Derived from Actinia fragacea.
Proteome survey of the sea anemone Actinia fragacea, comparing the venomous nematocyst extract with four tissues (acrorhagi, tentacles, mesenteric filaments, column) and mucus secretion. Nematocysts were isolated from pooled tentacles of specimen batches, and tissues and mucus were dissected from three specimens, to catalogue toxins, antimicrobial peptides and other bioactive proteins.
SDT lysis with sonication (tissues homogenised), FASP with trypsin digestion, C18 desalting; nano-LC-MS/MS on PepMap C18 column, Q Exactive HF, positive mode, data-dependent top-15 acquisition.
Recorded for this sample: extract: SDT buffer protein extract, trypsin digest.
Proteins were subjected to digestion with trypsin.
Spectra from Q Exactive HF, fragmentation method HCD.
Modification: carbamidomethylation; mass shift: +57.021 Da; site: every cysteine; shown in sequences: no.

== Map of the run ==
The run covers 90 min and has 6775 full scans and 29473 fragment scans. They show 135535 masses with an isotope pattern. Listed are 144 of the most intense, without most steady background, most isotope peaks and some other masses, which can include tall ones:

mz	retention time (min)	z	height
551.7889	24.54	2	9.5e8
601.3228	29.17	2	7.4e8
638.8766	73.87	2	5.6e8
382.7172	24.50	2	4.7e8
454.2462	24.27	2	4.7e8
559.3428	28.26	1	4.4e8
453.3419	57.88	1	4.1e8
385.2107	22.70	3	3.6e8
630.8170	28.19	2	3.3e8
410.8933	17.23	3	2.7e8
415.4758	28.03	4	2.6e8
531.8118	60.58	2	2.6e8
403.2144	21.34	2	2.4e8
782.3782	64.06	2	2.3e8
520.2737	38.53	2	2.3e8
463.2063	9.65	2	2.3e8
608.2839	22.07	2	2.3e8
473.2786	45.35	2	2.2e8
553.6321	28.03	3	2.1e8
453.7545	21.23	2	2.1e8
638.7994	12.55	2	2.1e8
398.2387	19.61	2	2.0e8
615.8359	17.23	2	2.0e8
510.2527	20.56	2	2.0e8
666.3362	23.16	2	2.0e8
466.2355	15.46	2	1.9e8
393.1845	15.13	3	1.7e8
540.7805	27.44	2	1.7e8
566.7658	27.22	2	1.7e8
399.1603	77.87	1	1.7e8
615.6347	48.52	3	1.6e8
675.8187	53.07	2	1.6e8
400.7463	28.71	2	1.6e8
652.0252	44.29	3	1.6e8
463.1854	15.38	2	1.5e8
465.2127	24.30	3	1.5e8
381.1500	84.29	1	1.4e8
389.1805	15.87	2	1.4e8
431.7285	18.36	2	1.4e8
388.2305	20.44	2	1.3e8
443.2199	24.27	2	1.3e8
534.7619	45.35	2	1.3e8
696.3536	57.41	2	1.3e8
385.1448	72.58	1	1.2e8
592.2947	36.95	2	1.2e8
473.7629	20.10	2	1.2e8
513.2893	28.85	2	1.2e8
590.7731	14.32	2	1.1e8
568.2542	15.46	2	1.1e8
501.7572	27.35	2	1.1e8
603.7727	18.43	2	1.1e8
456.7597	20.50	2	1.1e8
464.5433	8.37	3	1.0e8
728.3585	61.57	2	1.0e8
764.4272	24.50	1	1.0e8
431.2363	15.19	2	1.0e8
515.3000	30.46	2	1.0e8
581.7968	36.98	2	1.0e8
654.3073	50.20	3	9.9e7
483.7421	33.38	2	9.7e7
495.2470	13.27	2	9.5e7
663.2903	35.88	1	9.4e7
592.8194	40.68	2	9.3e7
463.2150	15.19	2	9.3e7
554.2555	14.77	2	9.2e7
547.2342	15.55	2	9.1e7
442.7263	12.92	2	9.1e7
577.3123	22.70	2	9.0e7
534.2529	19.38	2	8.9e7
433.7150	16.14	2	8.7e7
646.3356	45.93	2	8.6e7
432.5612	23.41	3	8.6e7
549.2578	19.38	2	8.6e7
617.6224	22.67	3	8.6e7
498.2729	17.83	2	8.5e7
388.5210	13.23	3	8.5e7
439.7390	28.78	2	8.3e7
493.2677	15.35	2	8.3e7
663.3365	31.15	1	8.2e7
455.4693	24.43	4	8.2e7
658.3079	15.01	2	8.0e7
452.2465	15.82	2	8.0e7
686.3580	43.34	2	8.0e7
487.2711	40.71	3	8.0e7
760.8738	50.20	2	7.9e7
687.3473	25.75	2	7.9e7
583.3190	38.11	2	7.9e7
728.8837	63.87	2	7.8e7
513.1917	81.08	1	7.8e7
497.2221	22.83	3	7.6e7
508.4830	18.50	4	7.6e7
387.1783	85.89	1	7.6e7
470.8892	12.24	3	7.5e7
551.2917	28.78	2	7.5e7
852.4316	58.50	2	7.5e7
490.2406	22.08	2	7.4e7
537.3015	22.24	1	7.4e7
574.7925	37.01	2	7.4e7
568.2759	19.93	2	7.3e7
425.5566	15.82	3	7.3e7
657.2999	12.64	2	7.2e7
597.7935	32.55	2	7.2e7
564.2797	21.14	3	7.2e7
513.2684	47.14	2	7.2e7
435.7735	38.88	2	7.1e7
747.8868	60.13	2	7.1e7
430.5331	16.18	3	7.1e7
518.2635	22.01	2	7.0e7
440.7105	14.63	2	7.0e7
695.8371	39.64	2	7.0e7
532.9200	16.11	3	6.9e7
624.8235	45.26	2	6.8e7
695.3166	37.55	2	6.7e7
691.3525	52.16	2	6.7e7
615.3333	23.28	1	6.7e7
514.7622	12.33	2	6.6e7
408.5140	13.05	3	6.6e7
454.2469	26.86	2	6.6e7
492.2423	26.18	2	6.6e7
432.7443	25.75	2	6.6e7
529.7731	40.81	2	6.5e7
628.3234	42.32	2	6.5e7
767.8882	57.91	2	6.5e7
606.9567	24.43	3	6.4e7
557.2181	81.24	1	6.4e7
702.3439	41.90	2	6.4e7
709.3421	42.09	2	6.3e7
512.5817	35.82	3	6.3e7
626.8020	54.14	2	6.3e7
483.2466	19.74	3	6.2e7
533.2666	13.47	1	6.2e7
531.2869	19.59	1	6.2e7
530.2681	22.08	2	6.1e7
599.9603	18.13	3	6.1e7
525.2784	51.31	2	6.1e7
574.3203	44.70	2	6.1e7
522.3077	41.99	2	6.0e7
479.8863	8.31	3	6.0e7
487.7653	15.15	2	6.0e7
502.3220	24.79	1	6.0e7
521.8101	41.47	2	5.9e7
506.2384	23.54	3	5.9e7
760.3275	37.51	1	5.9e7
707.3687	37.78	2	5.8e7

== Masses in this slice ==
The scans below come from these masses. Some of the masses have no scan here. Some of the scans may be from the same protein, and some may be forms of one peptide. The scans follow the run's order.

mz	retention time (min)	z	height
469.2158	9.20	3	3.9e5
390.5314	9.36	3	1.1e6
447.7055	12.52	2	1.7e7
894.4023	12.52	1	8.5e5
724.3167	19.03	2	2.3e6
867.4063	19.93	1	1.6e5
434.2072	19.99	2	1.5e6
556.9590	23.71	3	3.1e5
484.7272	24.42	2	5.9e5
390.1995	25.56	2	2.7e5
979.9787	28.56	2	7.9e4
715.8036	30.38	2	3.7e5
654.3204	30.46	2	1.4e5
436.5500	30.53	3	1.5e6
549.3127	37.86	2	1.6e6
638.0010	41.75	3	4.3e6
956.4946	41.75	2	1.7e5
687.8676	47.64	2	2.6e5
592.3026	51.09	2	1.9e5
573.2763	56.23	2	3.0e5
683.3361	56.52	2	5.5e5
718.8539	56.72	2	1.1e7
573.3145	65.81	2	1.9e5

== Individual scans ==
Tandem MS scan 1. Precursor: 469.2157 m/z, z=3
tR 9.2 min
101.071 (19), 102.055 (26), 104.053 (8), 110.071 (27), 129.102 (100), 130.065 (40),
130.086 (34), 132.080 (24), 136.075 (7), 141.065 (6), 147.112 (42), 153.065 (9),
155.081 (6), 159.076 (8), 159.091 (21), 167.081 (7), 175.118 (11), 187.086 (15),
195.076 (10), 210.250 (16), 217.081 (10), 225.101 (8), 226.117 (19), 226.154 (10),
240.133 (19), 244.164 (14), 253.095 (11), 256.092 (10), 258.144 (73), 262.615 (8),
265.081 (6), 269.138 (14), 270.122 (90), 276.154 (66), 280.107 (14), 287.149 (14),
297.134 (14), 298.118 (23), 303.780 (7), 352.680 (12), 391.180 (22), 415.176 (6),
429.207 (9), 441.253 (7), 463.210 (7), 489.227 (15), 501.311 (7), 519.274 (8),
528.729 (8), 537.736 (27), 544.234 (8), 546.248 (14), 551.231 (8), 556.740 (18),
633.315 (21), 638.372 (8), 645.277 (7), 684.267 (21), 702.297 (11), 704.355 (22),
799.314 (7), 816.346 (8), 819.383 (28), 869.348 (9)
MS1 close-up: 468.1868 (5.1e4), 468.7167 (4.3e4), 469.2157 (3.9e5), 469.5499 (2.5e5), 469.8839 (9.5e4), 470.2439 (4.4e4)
Fragment assignments: 101.071 a1, 102.055 imm E, 129.102 y1-H2O, 130.086 y1-NH3, 141.065 internal-GT-H2O, 147.112 y1, 159.076 internal-GT, 159.091 imm W, 187.086 y3-H2O++, 217.081 internal-TD, 258.144 y2-H2O, 276.154 y2, 287.149 a2, 297.134 b2-H2O, 298.118 b2-NH3, 352.680 y6++, 391.180 y3, 429.207 internal-DANK, 463.210 precursor-H2O+++, 489.227 y9++, 519.274 y4, 537.736 y10-NH3++, 546.248 y10++, 556.740 b10-H2O++, 633.315 y5, 684.267 b6-H2O, 704.355 y6, 819.383 y7, 869.348 b8-H2O
Shortlist:
1. QWNGTDANKDEK [firm, 99%]
Protein: Gelsolin-like protein 1 isoform X1 (LOC116300252, A0A6P8IE70, Actinia tenebrosa)

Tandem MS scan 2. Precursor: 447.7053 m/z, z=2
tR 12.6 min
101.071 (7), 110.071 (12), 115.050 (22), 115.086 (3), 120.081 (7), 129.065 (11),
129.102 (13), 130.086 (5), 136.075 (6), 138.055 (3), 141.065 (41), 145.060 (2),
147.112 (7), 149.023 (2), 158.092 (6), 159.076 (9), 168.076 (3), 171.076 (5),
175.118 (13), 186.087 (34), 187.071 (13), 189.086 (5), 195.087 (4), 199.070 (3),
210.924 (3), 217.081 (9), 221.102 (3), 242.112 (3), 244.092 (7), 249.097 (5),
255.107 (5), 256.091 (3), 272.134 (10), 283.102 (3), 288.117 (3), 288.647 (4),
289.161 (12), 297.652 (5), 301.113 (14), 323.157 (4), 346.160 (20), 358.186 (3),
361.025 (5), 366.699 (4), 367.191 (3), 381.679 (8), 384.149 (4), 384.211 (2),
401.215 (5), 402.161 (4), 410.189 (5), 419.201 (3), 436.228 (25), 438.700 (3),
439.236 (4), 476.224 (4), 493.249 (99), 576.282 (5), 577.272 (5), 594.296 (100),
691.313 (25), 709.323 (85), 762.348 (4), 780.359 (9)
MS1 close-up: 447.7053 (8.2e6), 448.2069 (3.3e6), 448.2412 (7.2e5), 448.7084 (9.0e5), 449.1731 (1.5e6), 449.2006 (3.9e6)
Fragment assignments: 101.071 internal-GA-CO, 115.050 b2, 120.081 imm F, 129.065 internal-GA, 141.065 internal-TG-H2O, 158.092 a3, 159.076 internal-TG, 168.076 b3-H2O, 175.118 y1, 186.087 b3, 187.071 internal-AD, 189.086 internal-DT-CO, 199.070 internal-DT-H2O, 217.081 internal-DT, 244.092 internal-GAD, 272.134 y2-NH3, 283.102 b4-H2O, 288.117 internal-ADT, 288.647 y5-H2O++, 289.161 y2, 297.652 y5++, 301.113 b4, 346.160 y6-H2O++, 381.679 y7-H2O++, 384.149 b5-H2O, 402.161 b5, 410.189 y8-H2O++, 436.228 y3, 438.700 precursor-H2O++, 476.224 y4-NH3, 493.249 y4, 576.282 y5-H2O, 577.272 y5-NH3, 594.296 y5, 691.313 y6-H2O, 709.323 y6, 762.348 y7-H2O, 780.359 y7
Shortlist:
1. GGADTGFNR [firm, 99%]
Protein: Gelsolin-like protein 1 isoform X1 (LOC116300252, A0A6P8IE70, Actinia tenebrosa)

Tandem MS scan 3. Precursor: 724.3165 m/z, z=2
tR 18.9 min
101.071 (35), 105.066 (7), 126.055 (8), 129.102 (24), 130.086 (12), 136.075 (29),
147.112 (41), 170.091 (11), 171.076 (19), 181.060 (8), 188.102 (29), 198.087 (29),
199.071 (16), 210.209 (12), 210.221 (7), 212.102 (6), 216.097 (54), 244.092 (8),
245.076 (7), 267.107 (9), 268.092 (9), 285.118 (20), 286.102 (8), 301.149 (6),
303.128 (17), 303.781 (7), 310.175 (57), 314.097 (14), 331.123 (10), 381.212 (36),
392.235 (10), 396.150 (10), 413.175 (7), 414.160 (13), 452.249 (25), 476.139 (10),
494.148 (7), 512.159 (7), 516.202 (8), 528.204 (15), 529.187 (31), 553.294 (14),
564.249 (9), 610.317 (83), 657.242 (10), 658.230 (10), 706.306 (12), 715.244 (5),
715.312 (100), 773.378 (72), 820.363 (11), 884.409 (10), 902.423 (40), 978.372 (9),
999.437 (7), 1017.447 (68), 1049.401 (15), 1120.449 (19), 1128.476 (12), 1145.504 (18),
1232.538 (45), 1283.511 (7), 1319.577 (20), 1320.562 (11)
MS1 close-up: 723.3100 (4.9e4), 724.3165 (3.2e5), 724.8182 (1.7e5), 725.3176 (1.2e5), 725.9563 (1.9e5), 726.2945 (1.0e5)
Fragment assignments: 101.071 a1, 129.102 y1-H2O, 130.086 y1-NH3, 136.075 imm Y, 147.112 y1, 188.102 a2, 198.087 b2-H2O, 199.071 b2-NH3, 216.097 b2, 244.092 internal-QD, 245.076 internal-DE, 285.118 b3-H2O, 286.102 b3-NH3, 301.149 internal-GTAA, 303.128 b3, 310.175 y2, 331.123 internal-SQD, 381.212 y3, 413.175 b4-H2O, 414.160 b4-NH3, 452.249 y4, 528.204 b5-H2O, 529.187 b5-NH3, 553.294 y5, 564.249 y10-H2O++, 610.317 y6, 657.242 b6-H2O, 658.230 b6-NH3, 715.312 precursor-H2O++, 773.378 y7, 884.409 y8-H2O, 902.423 y8, 978.372 b9-H2O, 999.437 y9-H2O, 1017.447 y9, 1120.449 b11-H2O, 1128.476 y10-NH3, 1145.504 y10, 1232.538 y11, 1283.511 b12-H2O, 1319.577 y12
Shortlist:
1. QSSQDEYGTAAYK [firm, 99%]
Protein: Gelsolin-like protein 1 isoform X1 (LOC116300252, A0A6P8IE70, Actinia tenebrosa)

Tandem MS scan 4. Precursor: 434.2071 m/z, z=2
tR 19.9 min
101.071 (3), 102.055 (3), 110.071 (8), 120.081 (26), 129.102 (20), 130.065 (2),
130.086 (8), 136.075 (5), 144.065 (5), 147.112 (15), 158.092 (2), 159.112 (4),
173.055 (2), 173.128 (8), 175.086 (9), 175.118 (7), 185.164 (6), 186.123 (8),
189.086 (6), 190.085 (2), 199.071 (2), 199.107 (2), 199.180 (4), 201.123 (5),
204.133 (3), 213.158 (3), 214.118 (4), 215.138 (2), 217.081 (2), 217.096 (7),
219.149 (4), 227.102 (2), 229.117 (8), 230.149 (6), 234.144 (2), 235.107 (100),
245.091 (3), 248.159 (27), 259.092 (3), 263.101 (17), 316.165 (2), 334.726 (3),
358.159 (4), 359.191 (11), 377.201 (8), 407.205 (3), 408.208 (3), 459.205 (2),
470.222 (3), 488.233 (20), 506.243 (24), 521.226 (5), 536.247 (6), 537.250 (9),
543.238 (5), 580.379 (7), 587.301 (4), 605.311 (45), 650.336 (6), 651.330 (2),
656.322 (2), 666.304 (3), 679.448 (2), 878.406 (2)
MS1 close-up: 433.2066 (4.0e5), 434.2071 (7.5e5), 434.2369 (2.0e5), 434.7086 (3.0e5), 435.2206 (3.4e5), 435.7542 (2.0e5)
Fragment assignments: 102.055 imm E, 120.081 imm F, 129.102 y1-H2O, 130.086 y1-NH3, 147.112 y1, 201.123 internal-VE-CO, 229.117 internal-VE, 230.149 y2-H2O, 235.107 a2, 245.091 b2-H2O, 248.159 y2, 259.092 internal-EE, 263.101 b2, 358.159 internal-VEE, 359.191 y3-H2O, 377.201 y3, 459.205 internal-VEET, 488.233 y4-H2O, 506.243 y4, 587.301 y5-H2O, 605.311 y5
Shortlist:
1. DFVEETK [firm, 99%]
Protein: Uncharacterized protein LOC116307088 (LOC116307088, A0A6P8J0U0, Actinia tenebrosa)

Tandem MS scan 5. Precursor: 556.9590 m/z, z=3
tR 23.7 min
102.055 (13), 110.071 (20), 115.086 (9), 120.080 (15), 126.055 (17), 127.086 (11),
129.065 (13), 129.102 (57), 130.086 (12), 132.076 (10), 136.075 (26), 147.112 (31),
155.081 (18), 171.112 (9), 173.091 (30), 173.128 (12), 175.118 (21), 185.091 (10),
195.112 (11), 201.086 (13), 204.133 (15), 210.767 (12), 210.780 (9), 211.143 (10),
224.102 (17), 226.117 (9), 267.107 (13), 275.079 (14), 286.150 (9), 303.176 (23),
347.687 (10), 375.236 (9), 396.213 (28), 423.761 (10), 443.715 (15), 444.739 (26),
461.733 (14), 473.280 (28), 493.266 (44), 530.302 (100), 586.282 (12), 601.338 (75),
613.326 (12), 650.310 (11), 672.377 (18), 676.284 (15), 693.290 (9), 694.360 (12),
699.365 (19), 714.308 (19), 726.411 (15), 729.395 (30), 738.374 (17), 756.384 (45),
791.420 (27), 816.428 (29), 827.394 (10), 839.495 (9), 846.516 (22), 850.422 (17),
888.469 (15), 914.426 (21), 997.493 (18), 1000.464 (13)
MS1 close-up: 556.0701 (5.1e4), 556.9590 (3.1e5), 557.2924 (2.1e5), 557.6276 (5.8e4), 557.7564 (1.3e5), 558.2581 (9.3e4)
Fragment assignments: 102.055 imm E, 175.118 y1, 286.150 y3-NH3, 303.176 y3, 461.733 b10-H2O++, 473.280 y5, 530.302 y6, 586.282 b6, 601.338 y7, 672.377 y8, 699.365 b7, 729.395 y9, 738.374 b8-H2O, 756.384 b8, 816.428 y10, 997.493 b11
Shortlist:
1. KGP(+15.99)TGEIGPSGAAGGIGAR [fair, 65%]
Protein: Collagen alpha-1(I) chain-like (LOC116308160, A0A6P8J357, Actinia tenebrosa), if the peptide is right

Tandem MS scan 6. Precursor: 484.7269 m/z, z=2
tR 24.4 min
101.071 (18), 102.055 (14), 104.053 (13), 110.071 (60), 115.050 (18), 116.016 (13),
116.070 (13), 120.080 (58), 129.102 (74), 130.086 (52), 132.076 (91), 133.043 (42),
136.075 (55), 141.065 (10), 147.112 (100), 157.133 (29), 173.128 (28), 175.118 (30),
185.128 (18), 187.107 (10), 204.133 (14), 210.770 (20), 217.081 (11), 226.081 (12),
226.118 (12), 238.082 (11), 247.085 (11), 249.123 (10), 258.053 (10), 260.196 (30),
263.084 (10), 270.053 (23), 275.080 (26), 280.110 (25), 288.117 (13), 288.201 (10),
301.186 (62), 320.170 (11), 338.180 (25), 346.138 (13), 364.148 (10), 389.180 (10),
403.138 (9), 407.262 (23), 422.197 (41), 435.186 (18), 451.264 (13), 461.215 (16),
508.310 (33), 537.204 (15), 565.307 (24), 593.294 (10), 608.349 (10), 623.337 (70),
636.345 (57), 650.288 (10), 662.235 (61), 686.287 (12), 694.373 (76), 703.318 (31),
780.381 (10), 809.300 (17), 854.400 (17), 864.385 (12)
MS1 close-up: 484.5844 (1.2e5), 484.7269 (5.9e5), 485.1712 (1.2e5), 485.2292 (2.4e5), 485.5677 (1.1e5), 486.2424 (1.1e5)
Fragment assignments: 120.080 imm F, 129.102 y1-H2O, 130.086 y1-NH3, 133.043 imm C(cam), 147.112 y1, 247.085 a2, 258.053 b2-NH3, 260.196 y2, 275.080 b2, 288.117 internal-ADT, 346.138 internal-DTF-H2O, 364.148 internal-DTF, 407.262 y3, 435.186 internal-ADTF, 508.310 y4, 623.337 y5, 694.373 y6, 854.400 y7
Shortlist:
1. NCADTFIK [firm, 99%]
Protein: Sorting nexin (LOC116301225, A0A6P8IHR3, Actinia tenebrosa)

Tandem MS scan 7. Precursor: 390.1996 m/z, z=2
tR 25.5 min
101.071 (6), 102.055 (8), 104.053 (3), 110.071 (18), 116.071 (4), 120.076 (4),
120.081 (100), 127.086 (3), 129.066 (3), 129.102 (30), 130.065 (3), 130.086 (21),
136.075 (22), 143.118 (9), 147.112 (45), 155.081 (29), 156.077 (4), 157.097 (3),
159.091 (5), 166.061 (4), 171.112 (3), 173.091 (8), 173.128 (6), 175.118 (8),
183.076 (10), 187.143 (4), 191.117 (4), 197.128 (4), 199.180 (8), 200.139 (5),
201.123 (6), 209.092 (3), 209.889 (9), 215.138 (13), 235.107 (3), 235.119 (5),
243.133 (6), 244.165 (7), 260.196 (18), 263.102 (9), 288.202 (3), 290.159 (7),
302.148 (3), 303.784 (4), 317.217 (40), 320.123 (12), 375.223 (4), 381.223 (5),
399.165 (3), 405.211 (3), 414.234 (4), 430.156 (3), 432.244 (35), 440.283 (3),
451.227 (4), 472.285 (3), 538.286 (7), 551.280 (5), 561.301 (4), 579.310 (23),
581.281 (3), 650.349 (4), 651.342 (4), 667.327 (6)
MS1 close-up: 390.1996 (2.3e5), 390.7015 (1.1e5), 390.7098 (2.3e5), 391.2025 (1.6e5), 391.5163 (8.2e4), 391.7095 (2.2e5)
Fragment assignments: 102.055 a1, 120.081 imm F, 129.102 y1-H2O, 130.086 y1-NH3, 143.118 internal-GL-CO, 147.112 y1, 171.112 internal-GL, 173.091 a2, 183.076 b2-H2O, 235.107 internal-FD-CO, 260.196 y2, 263.102 internal-FD, 290.159 y5++, 317.217 y3, 320.123 internal-FDG, 414.234 y4-H2O, 432.244 y4, 561.301 y5-H2O, 579.310 y5, 650.349 y6
Shortlist:
1. EAFDGLK [firm, 99%]
Protein: Uncharacterized protein LOC116291996 (LOC116291996, A0A6P8HGW9, Actinia tenebrosa)

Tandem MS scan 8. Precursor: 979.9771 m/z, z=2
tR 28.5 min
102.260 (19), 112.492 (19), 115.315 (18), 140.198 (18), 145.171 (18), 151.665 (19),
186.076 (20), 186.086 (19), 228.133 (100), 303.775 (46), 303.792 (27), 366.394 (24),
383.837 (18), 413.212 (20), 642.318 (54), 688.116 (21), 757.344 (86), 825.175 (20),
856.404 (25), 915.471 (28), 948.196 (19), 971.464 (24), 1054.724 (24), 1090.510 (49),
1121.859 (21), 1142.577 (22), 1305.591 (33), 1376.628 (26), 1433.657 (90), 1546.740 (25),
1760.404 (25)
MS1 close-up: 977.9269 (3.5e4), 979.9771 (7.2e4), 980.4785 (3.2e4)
Fragment assignments: 186.086 internal-AN, 228.133 b2, 413.212 b4, 642.318 y6, 757.344 y7, 856.404 y8, 971.464 precursor-NH3++, 1090.510 y10, 1305.591 y12, 1376.628 y13, 1433.657 y14, 1546.740 y15
Shortlist:
1. VQANLGANTYAVN(+0.98)GHAETK [firm, 98%]
Protein: Transcription factor BTF3 (LOC116303855, A0A6P8ISQ4, Actinia tenebrosa)

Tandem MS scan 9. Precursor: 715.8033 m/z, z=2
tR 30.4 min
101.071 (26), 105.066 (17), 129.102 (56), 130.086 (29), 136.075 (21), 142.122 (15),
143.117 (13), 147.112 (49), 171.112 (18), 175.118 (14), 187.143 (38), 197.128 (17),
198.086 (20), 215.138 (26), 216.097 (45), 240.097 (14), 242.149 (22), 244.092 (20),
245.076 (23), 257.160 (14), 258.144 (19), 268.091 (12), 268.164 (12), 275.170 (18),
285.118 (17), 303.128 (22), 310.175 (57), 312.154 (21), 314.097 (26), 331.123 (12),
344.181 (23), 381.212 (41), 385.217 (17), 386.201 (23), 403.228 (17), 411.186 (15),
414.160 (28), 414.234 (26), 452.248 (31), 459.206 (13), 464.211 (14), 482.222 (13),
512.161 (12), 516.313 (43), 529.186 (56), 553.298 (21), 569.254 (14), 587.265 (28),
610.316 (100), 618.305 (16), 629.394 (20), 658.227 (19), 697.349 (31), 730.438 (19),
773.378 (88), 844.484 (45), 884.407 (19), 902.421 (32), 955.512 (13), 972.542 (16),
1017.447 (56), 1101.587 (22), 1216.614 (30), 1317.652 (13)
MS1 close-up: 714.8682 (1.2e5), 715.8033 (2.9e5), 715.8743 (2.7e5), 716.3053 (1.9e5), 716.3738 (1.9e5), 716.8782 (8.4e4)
Compared with scan 3, the neutral mass is about 17.03 Da lighter. Shared peaks include that scan's y2, y3, y4, y5, y6, y7, y8 and y9.
Fragment assignments: 101.071 imm Q, 129.102 y1-H2O, 130.086 y1-NH3, 136.075 imm Y, 147.112 y1, 268.091 b3-H2O, 285.118 internal-SSQ-H2O, 303.128 internal-SSQ, 310.175 y2, 331.123 internal-SQD, 381.212 y3, 414.160 b4, 452.248 y4, 512.161 b5-NH3, 529.186 b5, 553.298 y5, 610.316 y6, 658.227 b6, 773.378 y7, 884.407 y8-H2O, 902.421 y8, 1017.447 y9
Shortlist:
1. (-17.03)-QSSQDEYGTAAYK [firm, 99%]
Protein: Gelsolin-like protein 1 isoform X1 (LOC116300252, A0A6P8IE70, Actinia tenebrosa)
Probably co-isolated: LTDEQNTLLQQK, charge 2, m/z 715.87; its peaks: 215.138 b2, 275.170 y2, 403.228 y3, 459.206 b4, 516.313 y4, 587.265 b5, 629.394 y5, 730.438 y6, 844.484 y7, 972.542 y8, 1101.587 y9, 1216.614 y10, 1317.652 y11

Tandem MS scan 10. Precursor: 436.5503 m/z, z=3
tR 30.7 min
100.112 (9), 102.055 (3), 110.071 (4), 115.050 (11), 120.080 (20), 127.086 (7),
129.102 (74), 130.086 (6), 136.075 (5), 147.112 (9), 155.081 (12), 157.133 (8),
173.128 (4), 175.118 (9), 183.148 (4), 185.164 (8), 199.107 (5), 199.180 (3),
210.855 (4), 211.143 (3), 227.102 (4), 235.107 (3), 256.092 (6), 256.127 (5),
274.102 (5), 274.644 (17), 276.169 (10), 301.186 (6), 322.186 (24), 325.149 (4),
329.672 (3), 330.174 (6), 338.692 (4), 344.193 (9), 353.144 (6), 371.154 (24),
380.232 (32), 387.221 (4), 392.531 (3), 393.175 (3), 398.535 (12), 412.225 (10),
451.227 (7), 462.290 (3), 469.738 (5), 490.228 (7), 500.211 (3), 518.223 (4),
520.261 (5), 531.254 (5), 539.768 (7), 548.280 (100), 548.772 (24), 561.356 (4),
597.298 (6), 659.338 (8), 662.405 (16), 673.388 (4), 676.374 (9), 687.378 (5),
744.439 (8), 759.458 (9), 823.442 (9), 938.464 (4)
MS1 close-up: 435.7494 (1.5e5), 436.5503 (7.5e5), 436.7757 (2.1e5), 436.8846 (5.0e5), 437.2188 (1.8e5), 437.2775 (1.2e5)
Fragment assignments: 102.055 imm E, 115.050 b2, 120.080 imm F, 127.086 internal-GP-CO, 155.081 internal-GP, 175.118 y1, 199.107 internal-PE-CO, 227.102 internal-PE, 256.092 internal-GTD-H2O, 256.127 internal-PGT, 274.102 internal-GTD, 274.644 y4++, 276.169 internal-FK, 322.186 y2, 330.174 y5-NH3++, 338.692 y5++, 371.154 internal-PGTD, 398.535 y10+++, 412.225 y6++, 451.227 y3, 469.738 y7++, 518.223 internal-PGTDF, 520.261 y8++, 531.254 y4-NH3, 539.768 y9-H2O++, 548.280 y4, 548.772 y9++, 597.298 y10++, 676.374 y5, 823.442 y6, 938.464 y7
Shortlist:
1. GGPGTDFKPEFR [firm, 99%]
Protein: 40S ribosomal protein S10-like (LOC116306921, A0A6P8J0E9, Actinia tenebrosa)

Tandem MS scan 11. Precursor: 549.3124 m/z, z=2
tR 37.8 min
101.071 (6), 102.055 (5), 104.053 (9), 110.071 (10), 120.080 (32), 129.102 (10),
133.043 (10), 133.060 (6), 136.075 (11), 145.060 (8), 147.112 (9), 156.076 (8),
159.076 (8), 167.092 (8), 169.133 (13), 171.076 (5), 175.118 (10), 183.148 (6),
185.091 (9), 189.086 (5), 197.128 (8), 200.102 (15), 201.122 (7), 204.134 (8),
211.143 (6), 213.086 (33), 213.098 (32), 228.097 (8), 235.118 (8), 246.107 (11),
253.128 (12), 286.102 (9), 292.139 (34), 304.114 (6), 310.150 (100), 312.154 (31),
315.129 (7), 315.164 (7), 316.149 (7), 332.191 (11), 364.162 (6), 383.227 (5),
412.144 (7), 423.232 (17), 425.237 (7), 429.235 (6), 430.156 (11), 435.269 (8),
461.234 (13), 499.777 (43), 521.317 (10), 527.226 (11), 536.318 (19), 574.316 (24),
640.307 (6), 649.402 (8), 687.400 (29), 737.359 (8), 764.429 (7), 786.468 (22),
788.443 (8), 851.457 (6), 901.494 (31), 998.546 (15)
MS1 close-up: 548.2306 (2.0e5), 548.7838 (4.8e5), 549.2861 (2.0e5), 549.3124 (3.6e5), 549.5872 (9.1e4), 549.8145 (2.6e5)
Fragment assignments: 101.071 imm Q, 102.055 imm E, 129.102 y1-H2O, 147.112 y1, 169.133 a2, 197.128 b2, 204.134 y2, 312.154 b3, 315.129 internal-EQG, 315.164 y3-NH3, 332.191 y3, 425.237 internal-PDVL, 461.234 y4, 499.777 y9++, 574.316 y5, 687.400 y6, 786.468 y7, 901.494 y8, 998.546 y9
Shortlist:
1. VPDVLLEQGK [firm, 99%]
Protein: Citrate synthase (LOC116294454, A0A6P8HZ75, Actinia tenebrosa)

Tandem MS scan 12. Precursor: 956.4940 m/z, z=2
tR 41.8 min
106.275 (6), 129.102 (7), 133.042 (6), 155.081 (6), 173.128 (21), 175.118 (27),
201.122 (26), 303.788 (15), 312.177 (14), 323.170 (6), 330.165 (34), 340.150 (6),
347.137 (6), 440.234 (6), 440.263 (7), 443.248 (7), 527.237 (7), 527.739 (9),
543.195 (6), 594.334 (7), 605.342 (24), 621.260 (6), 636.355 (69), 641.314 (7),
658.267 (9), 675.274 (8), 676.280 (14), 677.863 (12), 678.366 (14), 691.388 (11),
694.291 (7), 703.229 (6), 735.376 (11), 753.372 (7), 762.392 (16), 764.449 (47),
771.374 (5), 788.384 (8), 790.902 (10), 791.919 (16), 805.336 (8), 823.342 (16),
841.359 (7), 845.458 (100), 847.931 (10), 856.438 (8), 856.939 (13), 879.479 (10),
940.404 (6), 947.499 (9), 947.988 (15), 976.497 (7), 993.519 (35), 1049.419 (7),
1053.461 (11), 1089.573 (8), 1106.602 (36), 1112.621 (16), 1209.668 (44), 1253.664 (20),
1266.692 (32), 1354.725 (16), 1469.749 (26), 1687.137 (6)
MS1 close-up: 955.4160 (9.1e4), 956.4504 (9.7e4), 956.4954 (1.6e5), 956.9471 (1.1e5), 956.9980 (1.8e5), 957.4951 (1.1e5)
Fragment assignments: 173.128 a2, 175.118 y1, 201.122 b2, 312.177 y2, 330.165 b3, 440.234 y3, 443.248 b4, 636.355 y5, 641.314 b6-H2O, 677.863 y11++, 678.366 y11++ isotope, 735.376 y12++, 764.449 y6, 788.384 b7-H2O, 791.919 y13++, 847.931 y14-NH3++, 856.438 y14++, 856.939 y14++ isotope, 879.479 y7, 947.499 precursor-H2O++, 947.988 precursor-NH3++, 976.497 y8-NH3, 993.519 y8, 1089.573 y9-NH3, 1106.602 y9, 1253.664 y10, 1354.725 y11, 1469.749 y12
Shortlist:
1. TVELDTFLNDKPVQHR [firm, 99%]
Protein: Gelsolin-like protein 1 isoform X1 (LOC116300252, A0A6P8IE70, Actinia tenebrosa)

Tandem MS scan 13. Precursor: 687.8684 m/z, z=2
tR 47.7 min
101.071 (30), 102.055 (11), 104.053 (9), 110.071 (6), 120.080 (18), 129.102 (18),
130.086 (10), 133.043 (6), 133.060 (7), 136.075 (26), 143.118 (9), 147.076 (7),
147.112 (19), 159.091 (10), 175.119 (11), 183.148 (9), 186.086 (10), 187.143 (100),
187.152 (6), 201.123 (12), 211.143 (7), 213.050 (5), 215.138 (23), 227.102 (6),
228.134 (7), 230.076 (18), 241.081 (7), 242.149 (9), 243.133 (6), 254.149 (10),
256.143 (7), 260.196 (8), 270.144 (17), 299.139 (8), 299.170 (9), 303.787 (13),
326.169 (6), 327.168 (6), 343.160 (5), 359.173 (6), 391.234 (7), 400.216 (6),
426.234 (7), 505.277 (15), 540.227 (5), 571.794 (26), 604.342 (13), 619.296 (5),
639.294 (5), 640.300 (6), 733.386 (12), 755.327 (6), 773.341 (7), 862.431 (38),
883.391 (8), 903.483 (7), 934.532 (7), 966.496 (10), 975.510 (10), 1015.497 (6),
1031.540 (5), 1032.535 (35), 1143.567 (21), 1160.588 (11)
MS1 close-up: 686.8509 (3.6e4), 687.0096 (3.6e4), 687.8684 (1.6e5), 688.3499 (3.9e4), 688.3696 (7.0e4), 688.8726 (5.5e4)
Fragment assignments: 101.071 imm Q, 102.055 imm E, 104.053 imm M, 129.102 y1-H2O, 130.086 y1-NH3, 147.112 y1, 186.086 internal-QG, 187.143 a2, 215.138 b2, 242.149 internal-IQ, 243.133 internal-IE, 260.196 y2, 299.170 internal-IQG, 326.169 b3-NH3, 343.160 internal-EVN, 359.173 internal-NMI, 391.234 y3, 400.216 b4, 505.277 y4, 571.794 y10-H2O++, 604.342 y5, 733.386 y6, 862.431 y7, 966.496 b9-H2O, 975.510 y8, 1015.497 y9-NH3, 1032.535 y9, 1143.567 y10-NH3, 1160.588 y10
Shortlist:
1. TIQGIEEVNMIK [firm, 99%]
Protein: Transcription factor BTF3 (LOC116303855, A0A6P8ISQ4, Actinia tenebrosa)

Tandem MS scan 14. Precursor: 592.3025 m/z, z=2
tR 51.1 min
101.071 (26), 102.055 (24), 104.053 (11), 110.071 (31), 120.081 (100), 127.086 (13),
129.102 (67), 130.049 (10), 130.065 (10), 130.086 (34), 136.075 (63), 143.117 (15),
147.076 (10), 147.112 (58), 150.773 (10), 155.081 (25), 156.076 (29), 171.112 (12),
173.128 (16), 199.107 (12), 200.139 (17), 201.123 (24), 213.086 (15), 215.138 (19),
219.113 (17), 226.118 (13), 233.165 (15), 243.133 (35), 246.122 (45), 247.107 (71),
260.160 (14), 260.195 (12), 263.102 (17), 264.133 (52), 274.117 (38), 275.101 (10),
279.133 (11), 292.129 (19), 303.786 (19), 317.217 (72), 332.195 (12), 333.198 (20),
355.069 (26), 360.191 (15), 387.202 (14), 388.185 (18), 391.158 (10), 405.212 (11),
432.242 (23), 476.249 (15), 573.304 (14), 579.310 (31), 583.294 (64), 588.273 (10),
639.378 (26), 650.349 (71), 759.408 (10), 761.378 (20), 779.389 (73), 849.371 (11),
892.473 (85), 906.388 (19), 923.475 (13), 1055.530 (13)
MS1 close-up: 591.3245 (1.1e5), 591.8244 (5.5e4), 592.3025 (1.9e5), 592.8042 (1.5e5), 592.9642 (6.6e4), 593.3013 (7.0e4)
Against scan 7, the neutral mass is about 404.21 Da heavier. Recurring here: that scan's y1, y2, y3, y4, y5 and y6.
Fragment assignments: 101.071 a1, 102.055 imm E, 120.081 imm F, 129.102 y1-H2O, 130.086 y1-NH3, 136.075 imm Y, 143.117 internal-GL-CO, 147.112 y1, 171.112 internal-GL, 215.138 internal-LE-CO, 219.113 internal-AF, 243.133 internal-LE, 260.195 y2, 263.102 internal-FD, 264.133 a2, 274.117 b2-H2O, 275.101 b2-NH3, 292.129 b2, 317.217 y3, 387.202 b3-H2O, 388.185 b3-NH3, 391.158 internal-AFDG, 405.212 b3, 432.242 y4, 579.310 y5, 583.294 precursor-H2O++, 650.349 y6, 761.378 y7-H2O, 779.389 y7, 849.371 b7-H2O, 892.473 y8, 906.388 b8-H2O, 1055.530 y9
Shortlist:
1. QYLEAFDGLK [firm, 99%]
Protein: Uncharacterized protein LOC116291996 (LOC116291996, A0A6P8HGW9, Actinia tenebrosa)

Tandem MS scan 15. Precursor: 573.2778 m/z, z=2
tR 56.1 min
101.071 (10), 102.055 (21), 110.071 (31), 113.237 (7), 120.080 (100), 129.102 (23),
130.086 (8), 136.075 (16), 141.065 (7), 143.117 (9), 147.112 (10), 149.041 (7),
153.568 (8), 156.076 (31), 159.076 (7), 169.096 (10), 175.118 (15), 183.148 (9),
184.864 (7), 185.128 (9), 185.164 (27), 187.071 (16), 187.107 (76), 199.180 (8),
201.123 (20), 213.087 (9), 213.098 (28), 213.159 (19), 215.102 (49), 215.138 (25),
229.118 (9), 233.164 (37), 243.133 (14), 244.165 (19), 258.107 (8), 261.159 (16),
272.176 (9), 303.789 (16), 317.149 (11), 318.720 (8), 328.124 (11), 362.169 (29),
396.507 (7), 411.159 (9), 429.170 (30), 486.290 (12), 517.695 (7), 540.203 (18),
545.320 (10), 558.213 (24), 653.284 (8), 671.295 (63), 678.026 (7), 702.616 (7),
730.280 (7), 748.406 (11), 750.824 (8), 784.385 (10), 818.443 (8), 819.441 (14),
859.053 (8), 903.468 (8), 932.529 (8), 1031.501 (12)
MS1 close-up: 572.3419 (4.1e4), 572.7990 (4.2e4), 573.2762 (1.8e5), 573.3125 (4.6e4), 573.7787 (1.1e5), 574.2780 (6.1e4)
Fragment assignments: 102.055 imm E, 110.071 imm H, 120.080 imm F, 156.076 y1, 187.107 a2, 213.098 y2, 215.102 b2, 215.138 internal-LE-CO, 233.164 internal-FI-CO, 243.133 internal-LE, 261.159 internal-FI, 328.124 y3, 362.169 b3, 411.159 y4-H2O, 429.170 y4, 540.203 y5-H2O, 558.213 y5, 653.284 y6-H2O, 671.295 y6, 784.385 y7
Shortlist:
1. DVFILETDGH [firm, 99%]
Protein: Gelsolin-like protein 1 isoform X1 (LOC116300252, A0A6P8IE70, Actinia tenebrosa)

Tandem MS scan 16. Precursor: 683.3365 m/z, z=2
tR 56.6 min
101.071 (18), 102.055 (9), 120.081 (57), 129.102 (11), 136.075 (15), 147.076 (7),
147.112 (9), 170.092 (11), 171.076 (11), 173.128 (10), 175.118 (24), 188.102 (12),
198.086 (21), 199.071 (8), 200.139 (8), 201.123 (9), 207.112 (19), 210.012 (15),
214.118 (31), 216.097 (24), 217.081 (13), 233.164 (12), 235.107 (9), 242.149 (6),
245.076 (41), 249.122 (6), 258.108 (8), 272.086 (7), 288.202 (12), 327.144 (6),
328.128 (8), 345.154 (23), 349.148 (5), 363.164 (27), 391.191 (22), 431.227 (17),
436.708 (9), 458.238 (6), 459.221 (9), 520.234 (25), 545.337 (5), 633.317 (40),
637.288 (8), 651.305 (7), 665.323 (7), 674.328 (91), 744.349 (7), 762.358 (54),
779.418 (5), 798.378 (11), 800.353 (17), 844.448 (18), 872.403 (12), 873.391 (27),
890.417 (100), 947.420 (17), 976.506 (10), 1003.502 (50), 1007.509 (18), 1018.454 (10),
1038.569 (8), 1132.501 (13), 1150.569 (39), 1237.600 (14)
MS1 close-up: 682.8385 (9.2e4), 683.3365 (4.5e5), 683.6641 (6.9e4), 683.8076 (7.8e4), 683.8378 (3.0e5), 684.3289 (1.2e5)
Fragment assignments: 101.071 a1, 102.055 imm E, 120.081 imm F, 175.118 y1, 188.102 a2, 198.086 b2-H2O, 199.071 b2-NH3, 207.112 internal-SF-CO, 216.097 b2, 217.081 internal-ES, 235.107 internal-SF, 242.149 internal-IQ, 258.108 internal-QE, 345.154 b3-H2O, 363.164 b3, 391.191 y3, 436.708 y7-H2O++, 458.238 b4-H2O, 459.221 b4-NH3, 520.234 y4, 633.317 y5, 674.328 precursor-H2O++, 744.349 y6-H2O, 762.358 y6, 872.403 y7-H2O, 873.391 y7-NH3, 890.417 y7, 1003.502 y8, 1150.569 y9, 1237.600 y10
Shortlist:
1. QSFIQELESER [firm, 99%]
Protein: Gelsolin-like protein 1 isoform X1 (LOC116300252, A0A6P8IE70, Actinia tenebrosa)

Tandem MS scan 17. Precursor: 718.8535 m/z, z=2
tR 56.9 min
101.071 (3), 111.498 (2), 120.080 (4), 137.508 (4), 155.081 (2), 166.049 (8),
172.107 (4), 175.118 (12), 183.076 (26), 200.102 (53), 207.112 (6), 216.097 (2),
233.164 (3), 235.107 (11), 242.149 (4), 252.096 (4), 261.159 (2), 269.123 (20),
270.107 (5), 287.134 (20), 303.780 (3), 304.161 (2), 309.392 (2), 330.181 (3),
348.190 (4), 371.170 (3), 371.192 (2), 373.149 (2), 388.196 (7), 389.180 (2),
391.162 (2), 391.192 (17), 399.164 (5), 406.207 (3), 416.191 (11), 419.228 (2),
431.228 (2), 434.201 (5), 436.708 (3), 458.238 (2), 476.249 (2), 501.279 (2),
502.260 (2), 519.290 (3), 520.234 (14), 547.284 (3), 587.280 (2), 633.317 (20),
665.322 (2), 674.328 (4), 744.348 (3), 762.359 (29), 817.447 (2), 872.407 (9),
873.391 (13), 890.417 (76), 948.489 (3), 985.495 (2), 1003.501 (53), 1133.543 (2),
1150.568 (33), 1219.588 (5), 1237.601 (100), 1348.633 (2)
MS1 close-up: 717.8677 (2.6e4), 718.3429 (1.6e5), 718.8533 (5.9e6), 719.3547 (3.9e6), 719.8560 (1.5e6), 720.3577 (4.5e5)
Relative to scan 16, the neutral mass is about 71.03 Da heavier. The peaks in common include scan 16's y3, y4, y5, y6, y7, y8, y9 and y10. Moved by the same mass: scan 16's b2 to 287.134 (b3 here), b3 to 434.201 (b4 here).
Fragment assignments: 101.071 imm Q, 120.080 imm F, 172.107 a2, 175.118 y1, 183.076 b2-NH3, 200.102 b2, 207.112 internal-SF-CO, 216.097 internal-QS, 233.164 internal-FI-CO, 235.107 internal-SF, 242.149 internal-IQ, 261.159 internal-FI, 269.123 b3-H2O, 270.107 b3-NH3, 287.134 b3, 304.161 y2, 330.181 internal-SFI-H2O, 348.190 internal-SFI, 371.192 internal-IQE, 391.192 y3, 406.207 a4, 416.191 b4-H2O, 434.201 b4, 436.708 y7-H2O++, 476.249 internal-QSFI, 519.290 a5, 520.234 y4, 547.284 b5, 633.317 y5, 674.328 y11-H2O++, 744.348 y6-H2O, 762.359 y6, 872.407 y7-H2O, 873.391 y7-NH3, 890.417 y7, 985.495 y8-H2O, 1003.501 y8, 1133.543 b10, 1150.568 y9, 1219.588 y10-H2O, 1237.601 y10, 1348.633 y11-NH3
Shortlist:
1. AQSFIQELESER [firm, 99%]
Protein: Gelsolin-like protein 1 isoform X1 (LOC116300252, A0A6P8IE70, Actinia tenebrosa)

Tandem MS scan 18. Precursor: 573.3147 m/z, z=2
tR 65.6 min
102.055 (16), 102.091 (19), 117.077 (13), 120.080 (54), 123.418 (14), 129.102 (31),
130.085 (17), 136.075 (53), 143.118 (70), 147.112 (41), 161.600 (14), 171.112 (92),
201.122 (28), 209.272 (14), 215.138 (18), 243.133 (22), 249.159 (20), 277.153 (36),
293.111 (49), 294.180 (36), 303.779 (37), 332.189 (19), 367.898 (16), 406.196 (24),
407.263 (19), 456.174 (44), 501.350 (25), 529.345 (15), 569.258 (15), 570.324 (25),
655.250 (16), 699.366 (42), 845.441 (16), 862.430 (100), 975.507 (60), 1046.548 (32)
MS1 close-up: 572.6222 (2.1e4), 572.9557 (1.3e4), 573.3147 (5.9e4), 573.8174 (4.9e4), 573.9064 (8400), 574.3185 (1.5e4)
Fragment assignments: 102.055 imm E, 120.080 imm F, 129.102 y1-H2O, 130.085 y1-NH3, 136.075 imm Y, 143.118 a2, 147.112 y1, 171.112 b2, 277.153 y2-NH3, 293.111 internal-YE, 294.180 y2, 406.196 internal-IYE, 407.263 y3, 456.174 internal-YEY, 569.258 internal-IYEY, 570.324 y4, 699.366 y5, 862.430 y6, 975.507 y7, 1046.548 y8
Shortlist:
1. VAIYEYLFK [firm, 99%]
Protein: 40S ribosomal protein S10-like (LOC116306921, A0A6P8J0E9, Actinia tenebrosa)

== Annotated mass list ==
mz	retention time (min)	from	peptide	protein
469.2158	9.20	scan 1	QWNGTDANKDEK	Gelsolin-like protein 1 isoform X1 (A0A6P8IE70)
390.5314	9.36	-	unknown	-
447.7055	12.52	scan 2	GGADTGFNR	Gelsolin-like protein 1 isoform X1 (A0A6P8IE70)
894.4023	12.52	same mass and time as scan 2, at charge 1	GGADTGFNR	Gelsolin-like protein 1 isoform X1 (A0A6P8IE70)
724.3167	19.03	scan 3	QSSQDEYGTAAYK	Gelsolin-like protein 1 isoform X1 (A0A6P8IE70)
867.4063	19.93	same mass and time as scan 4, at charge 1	DFVEETK	Uncharacterized protein LOC116307088 (A0A6P8J0U0)
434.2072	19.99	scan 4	DFVEETK	Uncharacterized protein LOC116307088 (A0A6P8J0U0)
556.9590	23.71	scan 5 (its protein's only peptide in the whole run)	KGP(+15.99)TGEIGPSGAAGGIGAR (uncertain)	Collagen alpha-1(I) chain-like (A0A6P8J357), if the peptide is right (rests on one peptide)
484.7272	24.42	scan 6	NCADTFIK	Sorting nexin (A0A6P8IHR3)
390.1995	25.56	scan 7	EAFDGLK	Uncharacterized protein LOC116291996 (A0A6P8HGW9)
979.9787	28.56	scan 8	VQANLGANTYAVN(+0.98)GHAETK	Transcription factor BTF3 (A0A6P8ISQ4)
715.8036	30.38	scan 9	(-17.03)-QSSQDEYGTAAYK	Gelsolin-like protein 1 isoform X1 (A0A6P8IE70)
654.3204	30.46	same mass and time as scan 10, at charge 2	GGPGTDFKPEFR	40S ribosomal protein S10-like (A0A6P8J0E9)
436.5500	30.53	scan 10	GGPGTDFKPEFR	40S ribosomal protein S10-like (A0A6P8J0E9)
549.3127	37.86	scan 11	VPDVLLEQGK	Citrate synthase (A0A6P8HZ75)
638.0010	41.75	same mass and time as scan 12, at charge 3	TVELDTFLNDKPVQHR	Gelsolin-like protein 1 isoform X1 (A0A6P8IE70)
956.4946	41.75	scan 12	TVELDTFLNDKPVQHR	Gelsolin-like protein 1 isoform X1 (A0A6P8IE70)
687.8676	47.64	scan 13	TIQGIEEVNMIK	Transcription factor BTF3 (A0A6P8ISQ4)
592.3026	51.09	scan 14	QYLEAFDGLK	Uncharacterized protein LOC116291996 (A0A6P8HGW9)
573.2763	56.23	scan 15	DVFILETDGH	Gelsolin-like protein 1 isoform X1 (A0A6P8IE70)
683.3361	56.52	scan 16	QSFIQELESER	Gelsolin-like protein 1 isoform X1 (A0A6P8IE70)
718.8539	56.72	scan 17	AQSFIQELESER	Gelsolin-like protein 1 isoform X1 (A0A6P8IE70)
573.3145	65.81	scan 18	VAIYEYLFK	40S ribosomal protein S10-like (A0A6P8J0E9)

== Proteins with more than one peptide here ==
- Scans 1, 2, 3, 9, 12, 15, 16 and 17: 7 peptides of Gelsolin-like protein 1 isoform X1 (LOC116300252, A0A6P8IE70, Actinia tenebrosa). These scans cover residues 101-129, 151-159, 207-218, 221-232 and 309-318 of its 369 residues.
- Scans 7 and 14: 2 peptides of Uncharacterized protein LOC116291996 (LOC116291996, A0A6P8HGW9, Actinia tenebrosa). These scans cover residues 76-85 of its 382 residues.
- Scans 8 and 13: 2 peptides of Transcription factor BTF3 (LOC116303855, A0A6P8ISQ4, Actinia tenebrosa). These scans cover residues 50-61 and 74-92 of its 157 residues.
- Scans 10 and 18: 2 peptides of 40S ribosomal protein S10-like (LOC116306921, A0A6P8J0E9, Actinia tenebrosa). These scans cover residues 9-17 and 137-148 of its 166 residues.